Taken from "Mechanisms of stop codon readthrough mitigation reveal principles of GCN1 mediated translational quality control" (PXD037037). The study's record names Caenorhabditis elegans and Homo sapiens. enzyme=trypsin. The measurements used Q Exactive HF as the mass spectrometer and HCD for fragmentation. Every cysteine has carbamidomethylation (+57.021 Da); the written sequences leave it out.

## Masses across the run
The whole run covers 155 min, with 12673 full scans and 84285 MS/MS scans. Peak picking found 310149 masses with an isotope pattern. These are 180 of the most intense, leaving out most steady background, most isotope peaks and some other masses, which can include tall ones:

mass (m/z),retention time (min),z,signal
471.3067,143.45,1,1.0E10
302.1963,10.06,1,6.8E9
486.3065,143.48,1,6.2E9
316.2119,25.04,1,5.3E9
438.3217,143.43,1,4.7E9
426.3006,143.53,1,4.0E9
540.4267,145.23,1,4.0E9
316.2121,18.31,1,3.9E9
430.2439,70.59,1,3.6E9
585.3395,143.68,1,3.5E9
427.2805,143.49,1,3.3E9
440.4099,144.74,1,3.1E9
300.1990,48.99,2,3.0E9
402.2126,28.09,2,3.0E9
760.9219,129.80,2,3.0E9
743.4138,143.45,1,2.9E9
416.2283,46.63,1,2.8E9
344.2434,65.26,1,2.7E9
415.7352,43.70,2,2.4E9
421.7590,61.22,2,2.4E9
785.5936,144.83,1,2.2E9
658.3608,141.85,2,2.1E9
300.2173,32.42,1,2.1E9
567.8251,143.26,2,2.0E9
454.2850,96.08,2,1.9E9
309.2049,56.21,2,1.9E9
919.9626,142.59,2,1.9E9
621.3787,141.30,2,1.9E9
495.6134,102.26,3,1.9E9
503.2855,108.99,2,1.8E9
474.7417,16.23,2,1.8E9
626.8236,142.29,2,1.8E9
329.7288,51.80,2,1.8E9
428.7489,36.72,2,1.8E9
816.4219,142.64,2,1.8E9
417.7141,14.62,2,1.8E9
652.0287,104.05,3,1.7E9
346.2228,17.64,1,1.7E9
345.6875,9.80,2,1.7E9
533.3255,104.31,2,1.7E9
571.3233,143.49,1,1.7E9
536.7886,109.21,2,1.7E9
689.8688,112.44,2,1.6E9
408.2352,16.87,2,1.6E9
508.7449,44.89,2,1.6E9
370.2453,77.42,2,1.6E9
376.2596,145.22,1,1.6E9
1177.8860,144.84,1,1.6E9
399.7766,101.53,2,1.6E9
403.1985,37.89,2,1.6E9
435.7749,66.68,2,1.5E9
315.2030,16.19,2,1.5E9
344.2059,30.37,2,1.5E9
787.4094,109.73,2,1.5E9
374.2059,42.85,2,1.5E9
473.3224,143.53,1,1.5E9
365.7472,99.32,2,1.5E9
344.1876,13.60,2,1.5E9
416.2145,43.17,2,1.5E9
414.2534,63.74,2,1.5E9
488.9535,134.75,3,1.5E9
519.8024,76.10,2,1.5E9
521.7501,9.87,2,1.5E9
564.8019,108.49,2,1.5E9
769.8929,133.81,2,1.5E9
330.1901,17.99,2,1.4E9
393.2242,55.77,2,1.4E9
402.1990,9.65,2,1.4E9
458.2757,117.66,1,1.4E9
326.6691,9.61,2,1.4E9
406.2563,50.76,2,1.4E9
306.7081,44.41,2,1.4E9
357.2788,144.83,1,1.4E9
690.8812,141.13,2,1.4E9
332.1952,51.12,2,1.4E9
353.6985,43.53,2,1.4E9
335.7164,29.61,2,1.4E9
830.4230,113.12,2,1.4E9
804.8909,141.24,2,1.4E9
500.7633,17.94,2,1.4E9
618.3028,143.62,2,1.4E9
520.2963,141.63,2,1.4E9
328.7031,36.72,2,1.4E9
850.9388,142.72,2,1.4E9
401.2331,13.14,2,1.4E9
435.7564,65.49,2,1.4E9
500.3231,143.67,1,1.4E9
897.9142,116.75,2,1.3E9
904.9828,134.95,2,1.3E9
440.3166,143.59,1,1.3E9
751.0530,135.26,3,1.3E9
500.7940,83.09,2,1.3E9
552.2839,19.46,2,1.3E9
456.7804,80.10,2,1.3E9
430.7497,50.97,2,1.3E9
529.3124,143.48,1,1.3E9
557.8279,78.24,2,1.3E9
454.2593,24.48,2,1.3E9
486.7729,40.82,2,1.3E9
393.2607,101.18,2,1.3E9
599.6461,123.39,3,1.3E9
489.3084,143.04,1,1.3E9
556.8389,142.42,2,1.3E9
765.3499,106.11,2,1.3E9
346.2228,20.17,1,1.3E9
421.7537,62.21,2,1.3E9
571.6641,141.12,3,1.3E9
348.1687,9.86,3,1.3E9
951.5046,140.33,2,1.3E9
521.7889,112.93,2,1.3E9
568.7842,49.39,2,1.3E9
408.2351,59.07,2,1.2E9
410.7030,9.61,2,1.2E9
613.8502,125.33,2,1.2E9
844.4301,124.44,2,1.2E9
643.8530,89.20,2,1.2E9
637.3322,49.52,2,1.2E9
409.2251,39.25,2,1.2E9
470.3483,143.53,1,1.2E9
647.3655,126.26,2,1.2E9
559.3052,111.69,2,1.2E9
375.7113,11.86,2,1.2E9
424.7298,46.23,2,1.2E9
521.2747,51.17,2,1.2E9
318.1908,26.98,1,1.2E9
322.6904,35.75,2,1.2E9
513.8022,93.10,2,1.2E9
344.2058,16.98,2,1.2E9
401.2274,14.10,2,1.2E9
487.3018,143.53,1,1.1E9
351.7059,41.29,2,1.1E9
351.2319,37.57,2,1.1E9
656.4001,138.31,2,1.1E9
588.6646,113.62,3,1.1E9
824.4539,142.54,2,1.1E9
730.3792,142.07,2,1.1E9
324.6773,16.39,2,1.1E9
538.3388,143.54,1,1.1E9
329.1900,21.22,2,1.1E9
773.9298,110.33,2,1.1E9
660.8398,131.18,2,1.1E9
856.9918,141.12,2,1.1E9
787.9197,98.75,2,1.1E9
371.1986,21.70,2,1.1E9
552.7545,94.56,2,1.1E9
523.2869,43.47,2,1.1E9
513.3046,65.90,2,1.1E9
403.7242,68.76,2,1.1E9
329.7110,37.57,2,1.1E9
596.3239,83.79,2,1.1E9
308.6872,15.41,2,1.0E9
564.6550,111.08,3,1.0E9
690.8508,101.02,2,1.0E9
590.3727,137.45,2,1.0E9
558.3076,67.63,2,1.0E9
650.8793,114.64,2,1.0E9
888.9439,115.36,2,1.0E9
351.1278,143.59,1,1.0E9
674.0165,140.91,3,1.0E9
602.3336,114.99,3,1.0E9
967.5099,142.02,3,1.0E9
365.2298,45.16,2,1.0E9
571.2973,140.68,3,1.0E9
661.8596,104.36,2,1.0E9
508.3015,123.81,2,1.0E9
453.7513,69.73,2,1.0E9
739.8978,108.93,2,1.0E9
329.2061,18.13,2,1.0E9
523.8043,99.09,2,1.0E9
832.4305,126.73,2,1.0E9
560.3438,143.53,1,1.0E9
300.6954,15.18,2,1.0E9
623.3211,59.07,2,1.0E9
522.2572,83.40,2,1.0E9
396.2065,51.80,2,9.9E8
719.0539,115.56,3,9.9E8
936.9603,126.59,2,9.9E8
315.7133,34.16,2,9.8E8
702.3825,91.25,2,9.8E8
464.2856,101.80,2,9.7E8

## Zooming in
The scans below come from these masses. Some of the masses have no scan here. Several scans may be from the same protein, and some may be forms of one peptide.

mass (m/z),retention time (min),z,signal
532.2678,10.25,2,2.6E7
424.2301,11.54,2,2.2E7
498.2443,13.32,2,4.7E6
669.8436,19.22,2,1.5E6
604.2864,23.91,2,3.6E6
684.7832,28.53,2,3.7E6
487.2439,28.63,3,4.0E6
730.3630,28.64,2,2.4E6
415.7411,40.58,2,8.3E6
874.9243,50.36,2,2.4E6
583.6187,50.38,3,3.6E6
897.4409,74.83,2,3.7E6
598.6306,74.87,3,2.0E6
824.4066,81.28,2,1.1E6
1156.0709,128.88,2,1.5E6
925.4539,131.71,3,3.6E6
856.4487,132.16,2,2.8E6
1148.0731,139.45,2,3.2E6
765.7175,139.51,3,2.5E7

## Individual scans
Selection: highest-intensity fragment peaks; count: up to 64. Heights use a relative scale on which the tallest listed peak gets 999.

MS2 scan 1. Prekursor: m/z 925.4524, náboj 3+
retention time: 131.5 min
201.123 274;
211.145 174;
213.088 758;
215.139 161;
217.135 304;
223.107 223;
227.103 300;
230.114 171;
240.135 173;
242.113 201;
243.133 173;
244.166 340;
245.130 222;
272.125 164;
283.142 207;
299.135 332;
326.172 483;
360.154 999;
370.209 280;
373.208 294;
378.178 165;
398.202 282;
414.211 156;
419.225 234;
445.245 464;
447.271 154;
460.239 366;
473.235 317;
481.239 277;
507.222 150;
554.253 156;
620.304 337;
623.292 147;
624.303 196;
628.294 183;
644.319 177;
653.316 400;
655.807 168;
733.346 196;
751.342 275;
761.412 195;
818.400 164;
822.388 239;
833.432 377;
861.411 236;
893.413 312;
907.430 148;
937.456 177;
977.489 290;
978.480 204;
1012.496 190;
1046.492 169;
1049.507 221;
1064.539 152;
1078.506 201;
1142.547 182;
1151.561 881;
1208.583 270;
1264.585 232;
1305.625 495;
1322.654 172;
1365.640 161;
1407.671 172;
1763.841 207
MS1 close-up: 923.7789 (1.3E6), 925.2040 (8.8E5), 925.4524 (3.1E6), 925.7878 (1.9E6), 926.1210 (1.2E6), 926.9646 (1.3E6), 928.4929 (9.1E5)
Top candidate: FPDIPIHVHTHDTSGAGVAAMLECAK - 0.99
Protein: Pyruvate carboxylase 1 (pyc-1, O17732)
Identified fragments:
201.123 274 (y2-NH3);
211.145 174 (unknown);
213.088 758 (unknown);
215.139 161 (unknown);
217.135 304 (a2);
223.107 223 (unknown);
227.103 300 (unknown);
230.114 171 (unknown);
240.135 173 (unknown);
242.113 201 (unknown);
243.133 173 (unknown);
244.166 340 (unknown);
245.130 222 (b2);
272.125 164 (unknown);
283.142 207 (unknown);
299.135 332 (unknown);
326.172 483 (int(PDI));
360.154 999 (b3);
370.209 280 (unknown);
373.208 294 (unknown);
378.178 165 (y3);
398.202 282 (unknown);
414.211 156 (unknown);
419.225 234 (unknown);
445.245 464 (a4);
447.271 154 (int(PIHV));
460.239 366 (unknown);
473.235 317 (b4);
481.239 277 (unknown);
507.222 150 (y4);
554.253 156 (unknown);
620.304 337 (y5);
623.292 147 (unknown);
624.303 196 (unknown);
628.294 183 (unknown);
644.319 177 (unknown);
653.316 400 (unknown);
655.807 168 (unknown);
733.346 196 (y6-H2O);
751.342 275 (y6);
761.412 195 (unknown);
818.400 164 (unknown);
822.388 239 (y7);
833.432 377 (unknown);
861.411 236 (unknown);
893.413 312 (y8);
907.430 148 (unknown);
937.456 177 (unknown);
977.489 290 (unknown);
978.480 204 (unknown);
1012.496 190 (b20^2+);
1046.492 169 (y20^2+);
1049.507 221 (y10);
1064.539 152 (unknown);
1078.506 201 (unknown);
1142.547 182 (y22-H2O^2+);
1151.561 881 (y22^2+);
1208.583 270 (unknown);
1264.585 232 (y13);
1305.625 495 (b25-H2O^2+);
1322.654 172 (unknown);
1365.640 161 (y14);
1407.671 172 (unknown);
1763.841 207 (unknown)

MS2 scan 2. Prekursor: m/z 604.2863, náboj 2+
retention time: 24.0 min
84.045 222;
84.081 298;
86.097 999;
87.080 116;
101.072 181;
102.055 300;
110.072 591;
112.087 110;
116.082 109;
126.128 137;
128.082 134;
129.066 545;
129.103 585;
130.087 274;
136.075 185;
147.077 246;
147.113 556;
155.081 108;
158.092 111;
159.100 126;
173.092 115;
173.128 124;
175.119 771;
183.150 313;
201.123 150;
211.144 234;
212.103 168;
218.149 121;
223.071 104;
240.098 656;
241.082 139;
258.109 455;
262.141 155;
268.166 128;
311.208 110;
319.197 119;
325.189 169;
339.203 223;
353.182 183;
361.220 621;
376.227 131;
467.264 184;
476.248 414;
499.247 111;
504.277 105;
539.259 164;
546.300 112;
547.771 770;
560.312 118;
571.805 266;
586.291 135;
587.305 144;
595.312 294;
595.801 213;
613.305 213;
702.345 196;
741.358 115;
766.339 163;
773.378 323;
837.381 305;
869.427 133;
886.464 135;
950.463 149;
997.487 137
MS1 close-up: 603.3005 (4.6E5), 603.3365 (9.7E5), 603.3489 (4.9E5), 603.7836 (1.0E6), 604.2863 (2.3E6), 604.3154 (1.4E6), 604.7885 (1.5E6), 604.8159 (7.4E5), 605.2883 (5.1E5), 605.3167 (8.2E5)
Top candidate: EQIADM[Oxidation]ANTAK - 0.99
Protein: Delta(3),Delta(2)-enoyl-CoA isomerase (ech-4, Q09603)
Identified fragments:
84.045 222 (imm E-H2O);
84.081 298 (imm K-NH3);
86.097 999 (imm L/I);
87.080 116 (unknown);
101.072 181 (imm Q);
102.055 300 (a1);
110.072 591 (unknown);
112.087 110 (unknown);
116.082 109 (unknown);
126.128 137 (unknown);
128.082 134 (unknown);
129.066 545 (unknown);
129.103 585 (y1-H2O);
130.087 274 (y1-NH3);
136.075 185 (unknown);
147.077 246 (unknown);
147.113 556 (y1);
155.081 108 (unknown);
158.092 111 (unknown);
159.100 126 (unknown);
173.092 115 (unknown);
173.128 124 (unknown);
175.119 771 (unknown);
183.150 313 (unknown);
201.123 150 (y2-NH3);
211.144 234 (unknown);
212.103 168 (unknown);
218.149 121 (y2);
223.071 104 (unknown);
240.098 656 (b2-H2O);
241.082 139 (b2-NH3);
258.109 455 (b2);
262.141 155 (unknown);
268.166 128 (unknown);
311.208 110 (unknown);
319.197 119 (y3);
325.189 169 (unknown);
339.203 223 (unknown);
353.182 183 (b3-H2O);
361.220 621 (unknown);
376.227 131 (unknown);
467.264 184 (unknown);
476.248 414 (unknown);
499.247 111 (unknown);
504.277 105 (y5);
539.259 164 (unknown);
546.300 112 (unknown);
547.771 770 (unknown);
560.312 118 (unknown);
571.805 266 (unknown);
586.291 135 (unknown);
587.305 144 (unknown);
595.312 294 (unknown);
595.801 213 (unknown);
613.305 213 (unknown);
702.345 196 (y7-CH4SO);
741.358 115 (unknown);
766.339 163 (y7);
773.378 323 (y8-CH4SO);
837.381 305 (y8);
869.427 133 (unknown);
886.464 135 (y9-CH4SO);
950.463 149 (y9);
997.487 137 (unknown)

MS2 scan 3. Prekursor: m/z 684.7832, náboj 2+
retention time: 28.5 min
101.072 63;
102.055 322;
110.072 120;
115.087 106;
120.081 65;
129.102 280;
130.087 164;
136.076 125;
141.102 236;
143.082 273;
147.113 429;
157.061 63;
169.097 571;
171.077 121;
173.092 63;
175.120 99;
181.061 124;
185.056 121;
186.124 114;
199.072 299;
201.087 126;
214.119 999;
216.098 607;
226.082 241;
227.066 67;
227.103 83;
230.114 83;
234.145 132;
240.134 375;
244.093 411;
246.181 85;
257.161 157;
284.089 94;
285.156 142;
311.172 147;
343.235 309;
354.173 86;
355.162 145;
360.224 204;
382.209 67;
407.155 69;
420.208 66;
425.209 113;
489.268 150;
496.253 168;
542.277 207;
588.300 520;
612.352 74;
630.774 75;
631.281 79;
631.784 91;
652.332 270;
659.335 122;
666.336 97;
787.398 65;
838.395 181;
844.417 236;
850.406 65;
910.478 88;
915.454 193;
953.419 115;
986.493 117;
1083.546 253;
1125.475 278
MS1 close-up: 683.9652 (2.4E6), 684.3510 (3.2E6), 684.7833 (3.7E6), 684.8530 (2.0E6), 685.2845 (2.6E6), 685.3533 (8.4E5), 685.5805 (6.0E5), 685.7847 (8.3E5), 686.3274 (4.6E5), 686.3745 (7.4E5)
Top candidate: NEGDDGEYENVK - 0.99
Protein: Lipoprotein (CELE_F30A10.12, Q7YTP2)
Identified fragments:
101.072 63 (unknown);
102.055 322 (imm E);
110.072 120 (unknown);
115.087 106 (unknown);
120.081 65 (unknown);
129.102 280 (y1-H2O);
130.087 164 (y1-NH3);
136.076 125 (imm Y);
141.102 236 (unknown);
143.082 273 (unknown);
147.113 429 (y1);
157.061 63 (unknown);
169.097 571 (unknown);
171.077 121 (unknown);
173.092 63 (unknown);
175.120 99 (unknown);
181.061 124 (unknown);
185.056 121 (unknown);
186.124 114 (unknown);
199.072 299 (unknown);
201.087 126 (unknown);
214.119 999 (unknown);
216.098 607 (a2);
226.082 241 (b2-H2O);
227.066 67 (b2-NH3);
227.103 83 (unknown);
230.114 83 (unknown);
234.145 132 (unknown);
240.134 375 (unknown);
244.093 411 (b2);
246.181 85 (y2);
257.161 157 (unknown);
284.089 94 (b3-NH3);
285.156 142 (unknown);
311.172 147 (unknown);
343.235 309 (unknown);
354.173 86 (unknown);
355.162 145 (unknown);
360.224 204 (y3);
382.209 67 (unknown);
407.155 69 (int(YEN));
420.208 66 (unknown);
425.209 113 (unknown);
489.268 150 (y4);
496.253 168 (unknown);
542.277 207 (unknown);
588.300 520 (unknown);
612.352 74 (unknown);
630.774 75 (unknown);
631.281 79 (unknown);
631.784 91 (unknown);
652.332 270 (y5);
659.335 122 (unknown);
666.336 97 (unknown);
787.398 65 (unknown);
838.395 181 (y7);
844.417 236 (unknown);
850.406 65 (unknown);
910.478 88 (unknown);
915.454 193 (unknown);
953.419 115 (y8);
986.493 117 (unknown);
1083.546 253 (unknown);
1125.475 278 (y10)

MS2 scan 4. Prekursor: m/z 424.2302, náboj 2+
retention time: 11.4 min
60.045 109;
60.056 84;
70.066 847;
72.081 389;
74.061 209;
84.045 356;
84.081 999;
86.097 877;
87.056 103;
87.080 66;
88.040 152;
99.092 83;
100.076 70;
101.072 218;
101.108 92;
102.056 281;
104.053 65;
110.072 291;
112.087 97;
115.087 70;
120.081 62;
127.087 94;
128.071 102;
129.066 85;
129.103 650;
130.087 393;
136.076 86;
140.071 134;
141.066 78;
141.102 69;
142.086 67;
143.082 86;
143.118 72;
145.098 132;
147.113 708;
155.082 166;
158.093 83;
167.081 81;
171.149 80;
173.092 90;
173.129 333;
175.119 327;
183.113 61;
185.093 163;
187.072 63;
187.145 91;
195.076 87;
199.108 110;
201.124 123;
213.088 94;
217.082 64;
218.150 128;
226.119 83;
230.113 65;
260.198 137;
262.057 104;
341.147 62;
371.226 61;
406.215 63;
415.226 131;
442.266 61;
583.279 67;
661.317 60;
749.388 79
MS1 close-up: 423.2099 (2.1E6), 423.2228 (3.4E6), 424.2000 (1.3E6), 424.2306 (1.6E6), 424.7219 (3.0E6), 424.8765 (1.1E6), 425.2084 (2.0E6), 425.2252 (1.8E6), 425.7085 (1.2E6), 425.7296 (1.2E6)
Top candidate: unassigned

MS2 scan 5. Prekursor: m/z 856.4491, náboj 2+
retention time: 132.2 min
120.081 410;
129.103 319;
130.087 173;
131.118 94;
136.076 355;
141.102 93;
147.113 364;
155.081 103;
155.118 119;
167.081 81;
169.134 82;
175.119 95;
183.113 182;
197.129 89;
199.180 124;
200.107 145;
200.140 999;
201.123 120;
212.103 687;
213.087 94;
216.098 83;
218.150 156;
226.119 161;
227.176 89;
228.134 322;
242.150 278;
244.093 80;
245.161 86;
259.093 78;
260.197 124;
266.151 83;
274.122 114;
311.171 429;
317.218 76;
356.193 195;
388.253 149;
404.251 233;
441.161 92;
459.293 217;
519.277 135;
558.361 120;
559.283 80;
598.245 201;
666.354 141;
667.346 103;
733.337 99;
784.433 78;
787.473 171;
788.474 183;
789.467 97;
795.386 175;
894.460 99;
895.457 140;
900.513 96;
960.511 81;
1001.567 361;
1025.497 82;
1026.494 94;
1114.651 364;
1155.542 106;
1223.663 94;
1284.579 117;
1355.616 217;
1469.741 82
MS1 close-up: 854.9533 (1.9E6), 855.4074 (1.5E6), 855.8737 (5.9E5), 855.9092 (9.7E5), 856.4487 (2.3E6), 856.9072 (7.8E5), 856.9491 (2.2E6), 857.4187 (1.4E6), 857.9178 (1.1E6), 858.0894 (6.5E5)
Top candidate: DGDPNVLTNEVVAGIAK - 0.99
Protein: NADP-dependent oxidoreductase domain-containing protein (CELE_Y39G8B.1, Q9NAI5)
Identified fragments:
120.081 410 (unknown);
129.103 319 (y1-H2O);
130.087 173 (y1-NH3);
131.118 94 (unknown);
136.076 355 (unknown);
141.102 93 (unknown);
147.113 364 (y1);
155.081 103 (unknown);
155.118 119 (unknown);
167.081 81 (unknown);
169.134 82 (unknown);
175.119 95 (unknown);
183.113 182 (unknown);
197.129 89 (unknown);
199.180 124 (unknown);
200.107 145 (unknown);
200.140 999 (y2-H2O);
201.123 120 (y2-NH3);
212.103 687 (unknown);
213.087 94 (unknown);
216.098 83 (unknown);
218.150 156 (y2);
226.119 161 (unknown);
227.176 89 (unknown);
228.134 322 (unknown);
242.150 278 (int(AGI));
244.093 80 (unknown);
245.161 86 (unknown);
259.093 78 (unknown);
260.197 124 (unknown);
266.151 83 (unknown);
274.122 114 (unknown);
311.171 429 (int(PNV));
317.218 76 (unknown);
356.193 195 (unknown);
388.253 149 (y4);
404.251 233 (unknown);
441.161 92 (unknown);
459.293 217 (y5);
519.277 135 (unknown);
558.361 120 (y6);
559.283 80 (unknown);
598.245 201 (b6);
666.354 141 (unknown);
667.346 103 (unknown);
733.337 99 (unknown);
784.433 78 (unknown);
787.473 171 (unknown);
788.474 183 (unknown);
789.467 97 (unknown);
795.386 175 (unknown);
894.460 99 (unknown);
895.457 140 (unknown);
900.513 96 (y9);
960.511 81 (unknown);
1001.567 361 (y10);
1025.497 82 (unknown);
1026.494 94 (unknown);
1114.651 364 (y11);
1155.542 106 (unknown);
1223.663 94 (unknown);
1284.579 117 (unknown);
1355.616 217 (unknown);
1469.741 82 (unknown)
Further peaks fit a co-eluting peptide: NIQAEEMVEFDSGIK, 2+, precursor 855.40. Ions: b2 228.134, y2 260.197, y3 317.218, b3 356.193, y4 404.251, y5 519.277, y7 795.386, y8 894.460, y9 1025.497

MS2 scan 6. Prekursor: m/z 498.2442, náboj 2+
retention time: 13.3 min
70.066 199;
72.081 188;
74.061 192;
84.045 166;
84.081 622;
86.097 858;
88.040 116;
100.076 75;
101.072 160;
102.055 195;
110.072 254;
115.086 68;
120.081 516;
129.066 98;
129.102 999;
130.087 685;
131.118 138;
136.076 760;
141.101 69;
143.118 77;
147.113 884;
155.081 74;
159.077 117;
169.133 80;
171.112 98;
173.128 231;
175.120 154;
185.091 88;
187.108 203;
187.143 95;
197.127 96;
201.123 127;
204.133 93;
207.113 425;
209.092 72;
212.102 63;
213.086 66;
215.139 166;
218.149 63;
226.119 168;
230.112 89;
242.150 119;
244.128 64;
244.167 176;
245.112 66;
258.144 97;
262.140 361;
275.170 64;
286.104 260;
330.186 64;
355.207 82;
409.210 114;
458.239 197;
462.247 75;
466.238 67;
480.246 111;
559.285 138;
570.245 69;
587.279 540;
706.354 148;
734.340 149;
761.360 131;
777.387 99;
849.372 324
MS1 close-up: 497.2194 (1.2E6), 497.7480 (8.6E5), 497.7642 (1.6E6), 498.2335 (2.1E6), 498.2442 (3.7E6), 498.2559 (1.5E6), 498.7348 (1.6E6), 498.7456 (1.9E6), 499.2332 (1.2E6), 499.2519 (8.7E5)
Top candidate: RATEEFDK - 0.65; or another sequence or form - 0.35
Protein: MATH domain-containing protein (pqn-87, G2HK03), if the peptide is right
Identified fragments:
70.066 199 (unknown);
72.081 188 (unknown);
74.061 192 (imm T);
84.045 166 (imm E-H2O);
84.081 622 (imm K-NH3);
86.097 858 (unknown);
88.040 116 (imm D);
100.076 75 (unknown);
101.072 160 (unknown);
102.055 195 (imm E);
110.072 254 (unknown);
115.086 68 (unknown);
120.081 516 (imm F);
129.066 98 (unknown);
129.102 999 (y1-H2O);
130.087 685 (y1-NH3);
131.118 138 (unknown);
136.076 760 (unknown);
141.101 69 (unknown);
143.118 77 (unknown);
147.113 884 (y1);
155.081 74 (unknown);
159.077 117 (unknown);
169.133 80 (unknown);
171.112 98 (unknown);
173.128 231 (unknown);
175.120 154 (unknown);
185.091 88 (unknown);
187.108 203 (unknown);
187.143 95 (unknown);
197.127 96 (unknown);
201.123 127 (unknown);
204.133 93 (unknown);
207.113 425 (unknown);
209.092 72 (unknown);
212.102 63 (unknown);
213.086 66 (unknown);
215.139 166 (unknown);
218.149 63 (unknown);
226.119 168 (unknown);
230.112 89 (unknown);
242.150 119 (unknown);
244.128 64 (y2-H2O);
244.167 176 (unknown);
245.112 66 (y2-NH3);
258.144 97 (unknown);
262.140 361 (y2);
275.170 64 (unknown);
286.104 260 (unknown);
330.186 64 (unknown);
355.207 82 (unknown);
409.210 114 (y3);
458.239 197 (b4);
462.247 75 (unknown);
466.238 67 (unknown);
480.246 111 (unknown);
559.285 138 (a5);
570.245 69 (b5-NH3);
587.279 540 (b5);
706.354 148 (a6);
734.340 149 (b6);
761.360 131 (unknown);
777.387 99 (unknown);
849.372 324 (b7)

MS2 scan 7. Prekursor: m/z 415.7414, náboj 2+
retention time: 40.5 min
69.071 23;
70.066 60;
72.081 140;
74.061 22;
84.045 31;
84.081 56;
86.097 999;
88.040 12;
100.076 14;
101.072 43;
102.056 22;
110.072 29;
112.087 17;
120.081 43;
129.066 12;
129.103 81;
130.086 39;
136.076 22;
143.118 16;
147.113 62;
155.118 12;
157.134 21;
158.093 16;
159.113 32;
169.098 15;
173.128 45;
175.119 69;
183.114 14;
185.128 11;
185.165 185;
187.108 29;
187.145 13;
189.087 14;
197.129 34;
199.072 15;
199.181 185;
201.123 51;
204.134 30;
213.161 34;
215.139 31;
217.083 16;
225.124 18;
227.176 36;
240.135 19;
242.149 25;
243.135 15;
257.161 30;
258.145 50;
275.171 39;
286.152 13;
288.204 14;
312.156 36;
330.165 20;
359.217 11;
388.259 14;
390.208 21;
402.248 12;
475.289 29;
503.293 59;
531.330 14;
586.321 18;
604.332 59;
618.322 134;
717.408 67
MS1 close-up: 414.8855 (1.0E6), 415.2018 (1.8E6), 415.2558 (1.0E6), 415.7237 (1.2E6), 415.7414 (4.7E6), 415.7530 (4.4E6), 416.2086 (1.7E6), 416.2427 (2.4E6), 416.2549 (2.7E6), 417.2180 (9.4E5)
Top candidate: IVDLSQR - 0.85; or another sequence or form - 0.15
Protein: NADP-dependent oxidoreductase domain-containing protein (CELE_Y39G8B.1, Q9NAI5)
Identified fragments:
69.071 23 (unknown);
70.066 60 (unknown);
72.081 140 (imm V);
74.061 22 (unknown);
84.045 31 (imm Q-NH3);
84.081 56 (unknown);
86.097 999 (imm L/I);
88.040 12 (imm D);
100.076 14 (unknown);
101.072 43 (imm Q);
102.056 22 (unknown);
110.072 29 (unknown);
112.087 17 (imm R-NH3);
120.081 43 (unknown);
129.066 12 (unknown);
129.103 81 (unknown);
130.086 39 (unknown);
136.076 22 (unknown);
143.118 16 (unknown);
147.113 62 (unknown);
155.118 12 (unknown);
157.134 21 (unknown);
158.093 16 (y1-NH3);
159.113 32 (unknown);
169.098 15 (unknown);
173.128 45 (int(LS-CO));
175.119 69 (y1);
183.114 14 (int(LS-H2O));
185.128 11 (unknown);
185.165 185 (a2);
187.108 29 (unknown);
187.145 13 (unknown);
189.087 14 (unknown);
197.129 34 (unknown);
199.072 15 (unknown);
199.181 185 (unknown);
201.123 51 (int(LS));
204.134 30 (unknown);
213.161 34 (b2);
215.139 31 (unknown);
217.083 16 (unknown);
225.124 18 (unknown);
227.176 36 (unknown);
240.135 19 (unknown);
242.149 25 (unknown);
243.135 15 (unknown);
257.161 30 (unknown);
258.145 50 (unknown);
275.171 39 (unknown);
286.152 13 (y2-NH3);
288.204 14 (unknown);
312.156 36 (unknown);
330.165 20 (unknown);
359.217 11 (unknown);
388.259 14 (unknown);
390.208 21 (y3);
402.248 12 (unknown);
475.289 29 (unknown);
503.293 59 (y4);
531.330 14 (unknown);
586.321 18 (unknown);
604.332 59 (unknown);
618.322 134 (y5);
717.408 67 (unknown)

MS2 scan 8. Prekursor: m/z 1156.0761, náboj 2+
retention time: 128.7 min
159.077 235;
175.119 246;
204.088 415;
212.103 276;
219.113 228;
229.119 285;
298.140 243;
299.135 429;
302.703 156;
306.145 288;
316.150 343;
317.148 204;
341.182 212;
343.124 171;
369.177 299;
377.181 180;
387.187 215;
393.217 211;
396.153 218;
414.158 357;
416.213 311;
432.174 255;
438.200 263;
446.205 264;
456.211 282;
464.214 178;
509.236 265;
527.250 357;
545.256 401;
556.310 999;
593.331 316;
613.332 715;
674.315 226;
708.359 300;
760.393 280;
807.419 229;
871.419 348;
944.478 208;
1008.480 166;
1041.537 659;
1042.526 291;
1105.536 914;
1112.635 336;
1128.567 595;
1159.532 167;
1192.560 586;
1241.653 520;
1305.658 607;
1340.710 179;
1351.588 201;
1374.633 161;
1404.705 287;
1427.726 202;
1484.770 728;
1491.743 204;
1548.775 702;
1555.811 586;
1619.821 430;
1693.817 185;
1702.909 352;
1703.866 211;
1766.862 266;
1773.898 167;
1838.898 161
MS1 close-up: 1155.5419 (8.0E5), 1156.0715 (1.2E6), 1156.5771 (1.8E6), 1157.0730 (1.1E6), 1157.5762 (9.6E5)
Top candidate: LDSASAFAGSVISPHYDSLM[Oxidation]VK - 0.99
Protein: Pyruvate carboxylase 1 (pyc-1, O17732)
Identified fragments:
159.077 235 (unknown);
175.119 246 (unknown);
204.088 415 (unknown);
212.103 276 (unknown);
219.113 228 (unknown);
229.119 285 (b2);
298.140 243 (b3-H2O);
299.135 429 (unknown);
302.703 156 (unknown);
306.145 288 (int(SAF));
316.150 343 (b3);
317.148 204 (int(SASA));
341.182 212 (unknown);
343.124 171 (unknown);
369.177 299 (b4-H2O);
377.181 180 (int(ASAF));
387.187 215 (b4);
393.217 211 (y3);
396.153 218 (unknown);
414.158 357 (unknown);
416.213 311 (unknown);
432.174 255 (unknown);
438.200 263 (unknown);
446.205 264 (unknown);
456.211 282 (b5-H2O);
464.214 178 (unknown);
509.236 265 (unknown);
527.250 357 (b6-H2O);
545.256 401 (b6);
556.310 999 (unknown);
593.331 316 (y5);
613.332 715 (unknown);
674.315 226 (b7-H2O);
708.359 300 (y6);
760.393 280 (unknown);
807.419 229 (y7-CH4SO);
871.419 348 (y7);
944.478 208 (y8-CH4SO);
1008.480 166 (y8);
1041.537 659 (y9-CH4SO);
1042.526 291 (unknown);
1105.536 914 (y9);
1112.635 336 (unknown);
1128.567 595 (y10-CH4SO);
1159.532 167 (unknown);
1192.560 586 (y10);
1241.653 520 (y11-CH4SO);
1305.658 607 (y11);
1340.710 179 (unknown);
1351.588 201 (unknown);
1374.633 161 (unknown);
1404.705 287 (y12);
1427.726 202 (unknown);
1484.770 728 (y14-CH4SO);
1491.743 204 (y13);
1548.775 702 (y14);
1555.811 586 (y15-CH4SO);
1619.821 430 (y15);
1693.817 185 (unknown);
1702.909 352 (unknown);
1703.866 211 (unknown);
1766.862 266 (y16);
1773.898 167 (unknown);
1838.898 161 (unknown)

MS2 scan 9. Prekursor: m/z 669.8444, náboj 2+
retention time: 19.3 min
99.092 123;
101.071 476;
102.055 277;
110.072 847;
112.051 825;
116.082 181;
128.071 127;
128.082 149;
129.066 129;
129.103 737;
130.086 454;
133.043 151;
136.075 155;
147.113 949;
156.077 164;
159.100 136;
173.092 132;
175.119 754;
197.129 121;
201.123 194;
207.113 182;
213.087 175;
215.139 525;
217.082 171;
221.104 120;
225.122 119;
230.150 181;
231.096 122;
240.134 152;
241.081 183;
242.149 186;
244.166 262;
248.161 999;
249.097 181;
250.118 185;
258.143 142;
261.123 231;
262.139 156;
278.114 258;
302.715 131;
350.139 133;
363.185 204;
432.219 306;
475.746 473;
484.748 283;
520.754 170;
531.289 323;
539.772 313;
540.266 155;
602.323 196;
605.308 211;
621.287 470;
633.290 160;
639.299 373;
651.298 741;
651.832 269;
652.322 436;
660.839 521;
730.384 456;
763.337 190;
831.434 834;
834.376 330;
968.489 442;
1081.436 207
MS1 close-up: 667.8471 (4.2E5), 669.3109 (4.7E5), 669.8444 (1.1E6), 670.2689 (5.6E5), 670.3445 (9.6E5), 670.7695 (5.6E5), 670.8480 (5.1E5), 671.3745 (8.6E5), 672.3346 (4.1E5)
Top candidate: no confident match

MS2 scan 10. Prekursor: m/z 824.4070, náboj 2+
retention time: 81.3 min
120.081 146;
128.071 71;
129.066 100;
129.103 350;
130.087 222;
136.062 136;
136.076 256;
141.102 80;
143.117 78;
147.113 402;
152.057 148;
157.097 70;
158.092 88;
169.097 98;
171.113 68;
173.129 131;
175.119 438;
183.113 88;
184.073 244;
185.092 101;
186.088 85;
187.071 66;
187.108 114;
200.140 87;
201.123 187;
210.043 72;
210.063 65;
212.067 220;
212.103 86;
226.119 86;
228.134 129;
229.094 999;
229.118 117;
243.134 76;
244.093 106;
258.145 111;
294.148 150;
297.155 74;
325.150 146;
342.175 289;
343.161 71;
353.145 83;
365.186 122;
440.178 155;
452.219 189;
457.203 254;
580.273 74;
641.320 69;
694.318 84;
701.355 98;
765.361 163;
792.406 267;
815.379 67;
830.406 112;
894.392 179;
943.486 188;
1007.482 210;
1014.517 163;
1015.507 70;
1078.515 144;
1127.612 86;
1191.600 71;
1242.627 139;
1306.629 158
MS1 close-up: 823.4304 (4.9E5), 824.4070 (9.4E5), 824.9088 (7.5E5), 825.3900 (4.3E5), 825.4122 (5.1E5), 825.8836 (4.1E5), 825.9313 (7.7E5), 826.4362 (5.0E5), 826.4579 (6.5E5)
Top candidate: NNIDLALEANQSAM[Oxidation]K - 0.99
Protein: MATH domain-containing protein (pqn-87, G2HK03)
Identified fragments:
120.081 146 (unknown);
128.071 71 (unknown);
129.066 100 (unknown);
129.103 350 (y1-H2O);
130.087 222 (y1-NH3);
136.062 136 (unknown);
136.076 256 (unknown);
141.102 80 (unknown);
143.117 78 (unknown);
147.113 402 (y1);
152.057 148 (unknown);
157.097 70 (unknown);
158.092 88 (int(AN-CO));
169.097 98 (unknown);
171.113 68 (unknown);
173.129 131 (unknown);
175.119 438 (unknown);
183.113 88 (unknown);
184.073 244 (unknown);
185.092 101 (unknown);
186.088 85 (int(AN));
187.071 66 (unknown);
187.108 114 (unknown);
200.140 87 (int(NI-CO));
201.123 187 (int(ID-CO));
210.043 72 (unknown);
210.063 65 (unknown);
212.067 220 (b2-NH3);
212.103 86 (unknown);
226.119 86 (unknown);
228.134 129 (int(NI));
229.094 999 (b2);
229.118 117 (int(ID));
243.134 76 (int(LE));
244.093 106 (unknown);
258.145 111 (unknown);
294.148 150 (y2);
297.155 74 (unknown);
325.150 146 (b3-NH3);
342.175 289 (b3);
343.161 71 (int(NID));
353.145 83 (unknown);
365.186 122 (y3);
440.178 155 (b4-NH3);
452.219 189 (y4);
457.203 254 (b4);
580.273 74 (y5);
641.320 69 (b6);
694.318 84 (y6);
701.355 98 (y13-H2O^2+);
765.361 163 (y7);
792.406 267 (parent-CH4SO^2+);
815.379 67 (unknown);
830.406 112 (unknown);
894.392 179 (y8);
943.486 188 (y9-CH4SO);
1007.482 210 (y9);
1014.517 163 (y10-CH4SO);
1015.507 70 (unknown);
1078.515 144 (y10);
1127.612 86 (unknown);
1191.600 71 (y11);
1242.627 139 (y12-CH4SO);
1306.629 158 (y12)

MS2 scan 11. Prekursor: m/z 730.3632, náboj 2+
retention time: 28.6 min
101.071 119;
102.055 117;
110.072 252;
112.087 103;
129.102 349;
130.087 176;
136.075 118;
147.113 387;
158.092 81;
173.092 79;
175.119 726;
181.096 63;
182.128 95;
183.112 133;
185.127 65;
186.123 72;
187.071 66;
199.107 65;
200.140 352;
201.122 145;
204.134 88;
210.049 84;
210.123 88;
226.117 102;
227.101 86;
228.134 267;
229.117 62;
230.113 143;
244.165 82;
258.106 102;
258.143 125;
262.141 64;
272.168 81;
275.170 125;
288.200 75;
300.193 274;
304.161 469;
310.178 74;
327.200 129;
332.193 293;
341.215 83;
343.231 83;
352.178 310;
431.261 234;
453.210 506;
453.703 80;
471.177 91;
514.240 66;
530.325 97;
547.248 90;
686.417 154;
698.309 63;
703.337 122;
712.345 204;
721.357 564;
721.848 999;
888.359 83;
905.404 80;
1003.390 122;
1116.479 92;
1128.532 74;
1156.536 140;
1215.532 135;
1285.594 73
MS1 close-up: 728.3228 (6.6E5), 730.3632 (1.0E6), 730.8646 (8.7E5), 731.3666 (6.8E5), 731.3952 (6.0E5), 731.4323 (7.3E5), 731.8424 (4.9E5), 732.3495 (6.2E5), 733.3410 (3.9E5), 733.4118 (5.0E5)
Top candidate: QVVLDSDRNEER - 0.99
Protein: MATH domain-containing protein (pqn-87, G2HK03)
Identified fragments:
101.071 119 (a1);
102.055 117 (imm E);
110.072 252 (unknown);
112.087 103 (imm R-NH3);
129.102 349 (unknown);
130.087 176 (unknown);
136.075 118 (unknown);
147.113 387 (unknown);
158.092 81 (y1-NH3);
173.092 79 (unknown);
175.119 726 (y1);
181.096 63 (unknown);
182.128 95 (unknown);
183.112 133 (unknown);
185.127 65 (unknown);
186.123 72 (unknown);
187.071 66 (unknown);
199.107 65 (unknown);
200.140 352 (a2);
201.122 145 (int(LD-CO));
204.134 88 (unknown);
210.049 84 (unknown);
210.123 88 (b2-H2O);
226.117 102 (unknown);
227.101 86 (unknown);
228.134 267 (b2);
229.117 62 (int(LD));
230.113 143 (unknown);
244.165 82 (unknown);
258.106 102 (unknown);
258.143 125 (unknown);
262.141 64 (unknown);
272.168 81 (unknown);
275.170 125 (unknown);
288.200 75 (unknown);
300.193 274 (unknown);
304.161 469 (y2);
310.178 74 (b3-NH3);
327.200 129 (b3);
332.193 293 (unknown);
341.215 83 (unknown);
343.231 83 (unknown);
352.178 310 (unknown);
431.261 234 (unknown);
453.210 506 (y7^2+);
453.703 80 (unknown);
471.177 91 (unknown);
514.240 66 (unknown);
530.325 97 (unknown);
547.248 90 (y4);
686.417 154 (unknown);
698.309 63 (unknown);
703.337 122 (y5);
712.345 204 (unknown);
721.357 564 (parent-H2O^2+);
721.848 999 (parent-NH3^2+);
888.359 83 (unknown);
905.404 80 (y7);
1003.390 122 (y8-NH3);
1116.479 92 (y9-NH3);
1128.532 74 (unknown);
1156.536 140 (unknown);
1215.532 135 (unknown);
1285.594 73 (b11)

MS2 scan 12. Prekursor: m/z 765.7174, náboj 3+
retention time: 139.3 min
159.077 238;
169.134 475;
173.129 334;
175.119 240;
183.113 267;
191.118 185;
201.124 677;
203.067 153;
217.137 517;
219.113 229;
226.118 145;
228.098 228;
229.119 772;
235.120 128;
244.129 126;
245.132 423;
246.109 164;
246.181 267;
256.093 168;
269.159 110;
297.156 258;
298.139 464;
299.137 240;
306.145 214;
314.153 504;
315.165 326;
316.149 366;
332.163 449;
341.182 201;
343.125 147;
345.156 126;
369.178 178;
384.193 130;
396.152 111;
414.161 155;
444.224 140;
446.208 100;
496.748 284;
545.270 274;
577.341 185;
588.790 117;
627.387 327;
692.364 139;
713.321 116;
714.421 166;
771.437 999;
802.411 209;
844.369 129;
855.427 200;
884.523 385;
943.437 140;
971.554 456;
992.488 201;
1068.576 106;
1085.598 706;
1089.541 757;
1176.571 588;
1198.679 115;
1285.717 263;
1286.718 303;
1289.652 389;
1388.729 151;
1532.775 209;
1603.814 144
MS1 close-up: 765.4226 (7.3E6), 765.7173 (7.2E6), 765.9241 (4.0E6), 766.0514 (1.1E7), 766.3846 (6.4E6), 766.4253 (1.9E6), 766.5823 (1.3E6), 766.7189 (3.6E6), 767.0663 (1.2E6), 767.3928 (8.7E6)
Against scan 8, this peptide measures about 16.01 Da lighter. The peaks in common include scan 8's b2 and b3. Moved by the same mass: that scan's y6 to 692.364, y7 to 855.427, y8 to 992.488, y9 to 1089.541, y10 to 1176.571.
Top candidate: LDSASAFAGSVISPHYDSLMVK - 0.99
Protein: Pyruvate carboxylase 1 (pyc-1, O17732)
Identified fragments:
159.077 238 (unknown);
169.134 475 (unknown);
173.129 334 (unknown);
175.119 240 (unknown);
183.113 267 (unknown);
191.118 185 (unknown);
201.124 677 (a2);
203.067 153 (unknown);
217.137 517 (unknown);
219.113 229 (unknown);
226.118 145 (int(GSV-H2O));
228.098 228 (int(SAS-H2O));
229.119 772 (b2);
235.120 128 (unknown);
244.129 126 (int(GSV));
245.132 423 (unknown);
246.109 164 (int(SAS));
246.181 267 (y2);
256.093 168 (unknown);
269.159 110 (unknown);
297.156 258 (unknown);
298.139 464 (b3-H2O);
299.137 240 (unknown);
306.145 214 (int(SAF));
314.153 504 (unknown);
315.165 326 (int(AGSV));
316.149 366 (b3);
332.163 449 (unknown);
341.182 201 (unknown);
343.125 147 (unknown);
345.156 126 (unknown);
369.178 178 (b4-H2O);
384.193 130 (unknown);
396.152 111 (unknown);
414.161 155 (unknown);
444.224 140 (unknown);
446.208 100 (unknown);
496.748 284 (y8^2+);
545.270 274 (y9^2+);
577.341 185 (y5);
588.790 117 (y10^2+);
627.387 327 (unknown);
692.364 139 (y6);
713.321 116 (int(PHYDSL));
714.421 166 (unknown);
771.437 999 (unknown);
802.411 209 (y15^2+);
844.369 129 (unknown);
855.427 200 (y7);
884.523 385 (unknown);
943.437 140 (unknown);
971.554 456 (unknown);
992.488 201 (y8);
1068.576 106 (unknown);
1085.598 706 (unknown);
1089.541 757 (y9);
1176.571 588 (y10);
1198.679 115 (unknown);
1285.717 263 (unknown);
1286.718 303 (unknown);
1289.652 389 (y11);
1388.729 151 (y12);
1532.775 209 (y14);
1603.814 144 (y15)
Further peaks fit a co-eluting peptide: LMSINSLGSPEILR, 2+, precursor 765.42. Ions: y1 175.119, b2 245.132, b3 332.163, y5 627.387, y7 771.437, y8 884.523, y9 971.554, y10 1085.598, y11 1198.679, y12 1285.717

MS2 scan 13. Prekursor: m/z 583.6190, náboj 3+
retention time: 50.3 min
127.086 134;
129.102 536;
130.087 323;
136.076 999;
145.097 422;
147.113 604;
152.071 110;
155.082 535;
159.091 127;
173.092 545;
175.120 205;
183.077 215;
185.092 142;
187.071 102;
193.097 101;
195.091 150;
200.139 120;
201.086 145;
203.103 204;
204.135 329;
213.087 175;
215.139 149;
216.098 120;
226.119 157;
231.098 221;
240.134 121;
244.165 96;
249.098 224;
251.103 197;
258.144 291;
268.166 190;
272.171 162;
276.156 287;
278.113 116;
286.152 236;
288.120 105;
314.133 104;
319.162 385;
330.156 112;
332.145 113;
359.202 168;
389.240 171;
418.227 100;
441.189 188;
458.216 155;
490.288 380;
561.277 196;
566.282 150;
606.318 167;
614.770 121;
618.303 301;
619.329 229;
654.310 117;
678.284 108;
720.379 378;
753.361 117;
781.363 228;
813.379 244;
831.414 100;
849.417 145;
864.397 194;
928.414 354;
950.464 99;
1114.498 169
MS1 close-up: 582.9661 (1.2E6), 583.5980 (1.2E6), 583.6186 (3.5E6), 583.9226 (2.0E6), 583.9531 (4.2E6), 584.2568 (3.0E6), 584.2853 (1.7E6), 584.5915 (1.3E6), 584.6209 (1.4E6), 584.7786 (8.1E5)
Top candidate: EAIQHGYTETETLEK - 0.99
Protein: MATH domain-containing protein (pqn-87, G2HK03)
Identified fragments:
127.086 134 (unknown);
129.102 536 (y1-H2O);
130.087 323 (y1-NH3);
136.076 999 (imm Y);
145.097 422 (unknown);
147.113 604 (y1);
152.071 110 (unknown);
155.082 535 (unknown);
159.091 127 (unknown);
173.092 545 (a2);
175.120 205 (unknown);
183.077 215 (b2-H2O);
185.092 142 (unknown);
187.071 102 (unknown);
193.097 101 (unknown);
195.091 150 (unknown);
200.139 120 (unknown);
201.086 145 (b2);
203.103 204 (int(TE-CO));
204.135 329 (unknown);
213.087 175 (int(TE-H2O));
215.139 149 (int(TL));
216.098 120 (unknown);
226.119 157 (unknown);
231.098 221 (int(TE));
240.134 121 (unknown);
244.165 96 (unknown);
249.098 224 (unknown);
251.103 197 (unknown);
258.144 291 (y2-H2O);
268.166 190 (unknown);
272.171 162 (unknown);
276.156 287 (y2);
278.113 116 (unknown);
286.152 236 (unknown);
288.120 105 (unknown);
314.133 104 (int(TET-H2O));
319.162 385 (unknown);
330.156 112 (unknown);
332.145 113 (int(TET));
359.202 168 (unknown);
389.240 171 (y3);
418.227 100 (unknown);
441.189 188 (unknown);
458.216 155 (unknown);
490.288 380 (y4);
561.277 196 (b5-H2O);
566.282 150 (unknown);
606.318 167 (unknown);
614.770 121 (unknown);
618.303 301 (b6-H2O);
619.329 229 (y5);
654.310 117 (y11^2+);
678.284 108 (unknown);
720.379 378 (y6);
753.361 117 (unknown);
781.363 228 (b7-H2O);
813.379 244 (unknown);
831.414 100 (y7-H2O);
849.417 145 (y7);
864.397 194 (unknown);
928.414 354 (unknown);
950.464 99 (y8);
1114.498 169 (unknown)

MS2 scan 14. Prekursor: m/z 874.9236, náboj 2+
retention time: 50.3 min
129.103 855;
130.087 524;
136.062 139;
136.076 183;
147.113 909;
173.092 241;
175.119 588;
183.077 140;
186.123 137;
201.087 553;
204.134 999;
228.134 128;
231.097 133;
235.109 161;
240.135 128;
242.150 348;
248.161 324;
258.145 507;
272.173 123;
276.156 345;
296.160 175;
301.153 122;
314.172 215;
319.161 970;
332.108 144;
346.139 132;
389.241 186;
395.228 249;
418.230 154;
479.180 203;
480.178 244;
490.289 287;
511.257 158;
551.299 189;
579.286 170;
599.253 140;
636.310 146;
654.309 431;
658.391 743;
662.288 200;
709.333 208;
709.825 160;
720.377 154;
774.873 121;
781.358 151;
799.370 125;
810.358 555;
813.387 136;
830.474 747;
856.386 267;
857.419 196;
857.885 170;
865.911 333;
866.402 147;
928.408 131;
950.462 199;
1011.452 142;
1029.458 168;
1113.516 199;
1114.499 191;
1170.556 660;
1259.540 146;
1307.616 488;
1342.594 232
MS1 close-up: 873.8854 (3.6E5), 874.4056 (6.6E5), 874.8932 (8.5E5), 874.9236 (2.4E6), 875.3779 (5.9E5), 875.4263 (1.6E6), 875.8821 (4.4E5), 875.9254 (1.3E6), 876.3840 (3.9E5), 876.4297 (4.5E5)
Same neutral mass as scan 13, in a different charge state and at about the same time. The peaks in common include scan 13's b2, y1, y2, y3, y4, y6, y8 and y11^2+.
Top candidate: EAIQHGYTETETLEK - 0.99
Protein: MATH domain-containing protein (pqn-87, G2HK03)
Identified fragments:
129.103 855 (y1-H2O);
130.087 524 (y1-NH3);
136.062 139 (unknown);
136.076 183 (imm Y);
147.113 909 (y1);
173.092 241 (a2);
175.119 588 (unknown);
183.077 140 (b2-H2O);
186.123 137 (unknown);
201.087 553 (b2);
204.134 999 (unknown);
228.134 128 (unknown);
231.097 133 (int(TE));
235.109 161 (unknown);
240.135 128 (unknown);
242.150 348 (int(IQ));
248.161 324 (unknown);
258.145 507 (y2-H2O);
272.173 123 (unknown);
276.156 345 (y2);
296.160 175 (b3-H2O);
301.153 122 (unknown);
314.172 215 (b3);
319.161 970 (unknown);
332.108 144 (unknown);
346.139 132 (unknown);
389.241 186 (y3);
395.228 249 (unknown);
418.230 154 (unknown);
479.180 203 (unknown);
480.178 244 (unknown);
490.289 287 (y4);
511.257 158 (unknown);
551.299 189 (unknown);
579.286 170 (b5);
599.253 140 (unknown);
636.310 146 (b6);
654.309 431 (y11^2+);
658.391 743 (unknown);
662.288 200 (unknown);
709.333 208 (y12-H2O^2+);
709.825 160 (y12-NH3^2+);
720.377 154 (y6);
774.873 121 (y13^2+);
781.358 151 (b7-H2O);
799.370 125 (b7);
810.358 555 (unknown);
813.387 136 (unknown);
830.474 747 (unknown);
856.386 267 (unknown);
857.419 196 (unknown);
857.885 170 (unknown);
865.911 333 (parent-H2O^2+);
866.402 147 (parent-NH3^2+);
928.408 131 (unknown);
950.462 199 (y8);
1011.452 142 (b9-H2O);
1029.458 168 (b9);
1113.516 199 (y9);
1114.499 191 (unknown);
1170.556 660 (y10);
1259.540 146 (b11);
1307.616 488 (y11);
1342.594 232 (b12-H2O)

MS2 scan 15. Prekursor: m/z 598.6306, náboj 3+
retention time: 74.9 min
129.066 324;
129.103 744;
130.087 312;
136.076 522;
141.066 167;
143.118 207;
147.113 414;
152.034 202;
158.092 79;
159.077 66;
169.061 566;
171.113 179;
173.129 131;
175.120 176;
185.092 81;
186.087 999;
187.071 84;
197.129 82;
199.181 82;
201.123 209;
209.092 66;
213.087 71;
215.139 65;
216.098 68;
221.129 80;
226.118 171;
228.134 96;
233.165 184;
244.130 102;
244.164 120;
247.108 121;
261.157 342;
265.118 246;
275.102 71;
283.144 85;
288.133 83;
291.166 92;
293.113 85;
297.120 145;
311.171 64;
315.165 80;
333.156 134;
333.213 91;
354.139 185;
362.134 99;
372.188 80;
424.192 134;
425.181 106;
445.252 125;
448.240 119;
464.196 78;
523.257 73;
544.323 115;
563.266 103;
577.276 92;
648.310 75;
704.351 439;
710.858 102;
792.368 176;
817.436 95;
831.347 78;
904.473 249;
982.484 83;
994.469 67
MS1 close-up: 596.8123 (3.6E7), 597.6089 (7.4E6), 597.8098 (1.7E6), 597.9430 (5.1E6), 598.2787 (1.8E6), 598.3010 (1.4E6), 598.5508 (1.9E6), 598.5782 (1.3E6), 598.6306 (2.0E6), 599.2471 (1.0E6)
Top candidate: LSQETIQTTGSAIQ[Deamidated]CR - 0.90
Protein: Pyruvate carboxylase 1 (pyc-1, O17732)
Identified fragments:
129.066 324 (unknown);
129.103 744 (unknown);
130.087 312 (unknown);
136.076 522 (unknown);
141.066 167 (unknown);
143.118 207 (unknown);
147.113 414 (unknown);
152.034 202 (unknown);
158.092 79 (y1-NH3);
159.077 66 (unknown);
169.061 566 (unknown);
171.113 179 (unknown);
173.129 131 (a2);
175.120 176 (y1);
185.092 81 (unknown);
186.087 999 (unknown);
187.071 84 (unknown);
197.129 82 (unknown);
199.181 82 (unknown);
201.123 209 (b2);
209.092 66 (unknown);
213.087 71 (unknown);
215.139 65 (unknown);
216.098 68 (unknown);
221.129 80 (unknown);
226.118 171 (unknown);
228.134 96 (unknown);
233.165 184 (unknown);
244.130 102 (unknown);
244.164 120 (unknown);
247.108 121 (unknown);
261.157 342 (unknown);
265.118 246 (unknown);
275.102 71 (unknown);
283.144 85 (unknown);
288.133 83 (unknown);
291.166 92 (unknown);
293.113 85 (unknown);
297.120 145 (unknown);
311.171 64 (b3-H2O);
315.165 80 (unknown);
333.156 134 (unknown);
333.213 91 (unknown);
354.139 185 (unknown);
362.134 99 (unknown);
372.188 80 (unknown);
424.192 134 (unknown);
425.181 106 (unknown);
445.252 125 (unknown);
448.240 119 (unknown);
464.196 78 (y3);
523.257 73 (unknown);
544.323 115 (unknown);
563.266 103 (unknown);
577.276 92 (y4);
648.310 75 (y5);
704.351 439 (unknown);
710.858 102 (unknown);
792.368 176 (y7);
817.436 95 (unknown);
831.347 78 (unknown);
904.473 249 (unknown);
982.484 83 (unknown);
994.469 67 (y9)

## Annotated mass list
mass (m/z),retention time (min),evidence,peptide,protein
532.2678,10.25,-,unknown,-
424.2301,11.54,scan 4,unknown,-
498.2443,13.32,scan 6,RATEEFDK (uncertain),"pqn-87, if the peptide is right"
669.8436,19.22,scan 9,unknown,-
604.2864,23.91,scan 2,EQIADM[Oxidation]ANTAK,ech-4
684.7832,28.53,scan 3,NEGDDGEYENVK,Lipoprotein (Q7YTP2)
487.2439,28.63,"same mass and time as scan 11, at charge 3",QVVLDSDRNEER,pqn-87
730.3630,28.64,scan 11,QVVLDSDRNEER,pqn-87
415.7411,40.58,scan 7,IVDLSQR,NADP-dependent oxidoreductase domain-containing protein (Q9NAI5)
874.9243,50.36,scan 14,EAIQHGYTETETLEK,pqn-87
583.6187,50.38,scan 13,EAIQHGYTETETLEK,pqn-87
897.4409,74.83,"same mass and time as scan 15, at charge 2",LSQETIQTTGSAIQ[Deamidated]CR,pyc-1
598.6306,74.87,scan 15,LSQETIQTTGSAIQ[Deamidated]CR,pyc-1
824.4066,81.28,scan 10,NNIDLALEANQSAM[Oxidation]K,pqn-87
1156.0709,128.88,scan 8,LDSASAFAGSVISPHYDSLM[Oxidation]VK,pyc-1
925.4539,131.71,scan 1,FPDIPIHVHTHDTSGAGVAAMLECAK,pyc-1
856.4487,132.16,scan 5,DGDPNVLTNEVVAGIAK,NADP-dependent oxidoreductase domain-containing protein (Q9NAI5)
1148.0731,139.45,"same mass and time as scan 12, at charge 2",LDSASAFAGSVISPHYDSLMVK,pyc-1
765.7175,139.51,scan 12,LDSASAFAGSVISPHYDSLMVK,pyc-1

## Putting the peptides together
- Scans 1, 8, 12 and 15: 3 peptides of Pyruvate carboxylase 1 (pyc-1, O17732). These scans cover residues 357-372, 402-423 and 759-784 of its 1175 residues.
- Scans 5 and 7: 2 peptides of NADP-dependent oxidoreductase domain-containing protein (CELE_Y39G8B.1, Q9NAI5). These scans cover residues 222-238 and 297-303 of its 316 residues.
- Scans 10, 11, 13 and 14: 3 peptides of MATH domain-containing protein (pqn-87, G2HK03). These scans cover residues 336-350, 821-832 and 1104-1118 of its 1485 residues. Scan 6 may belong here too.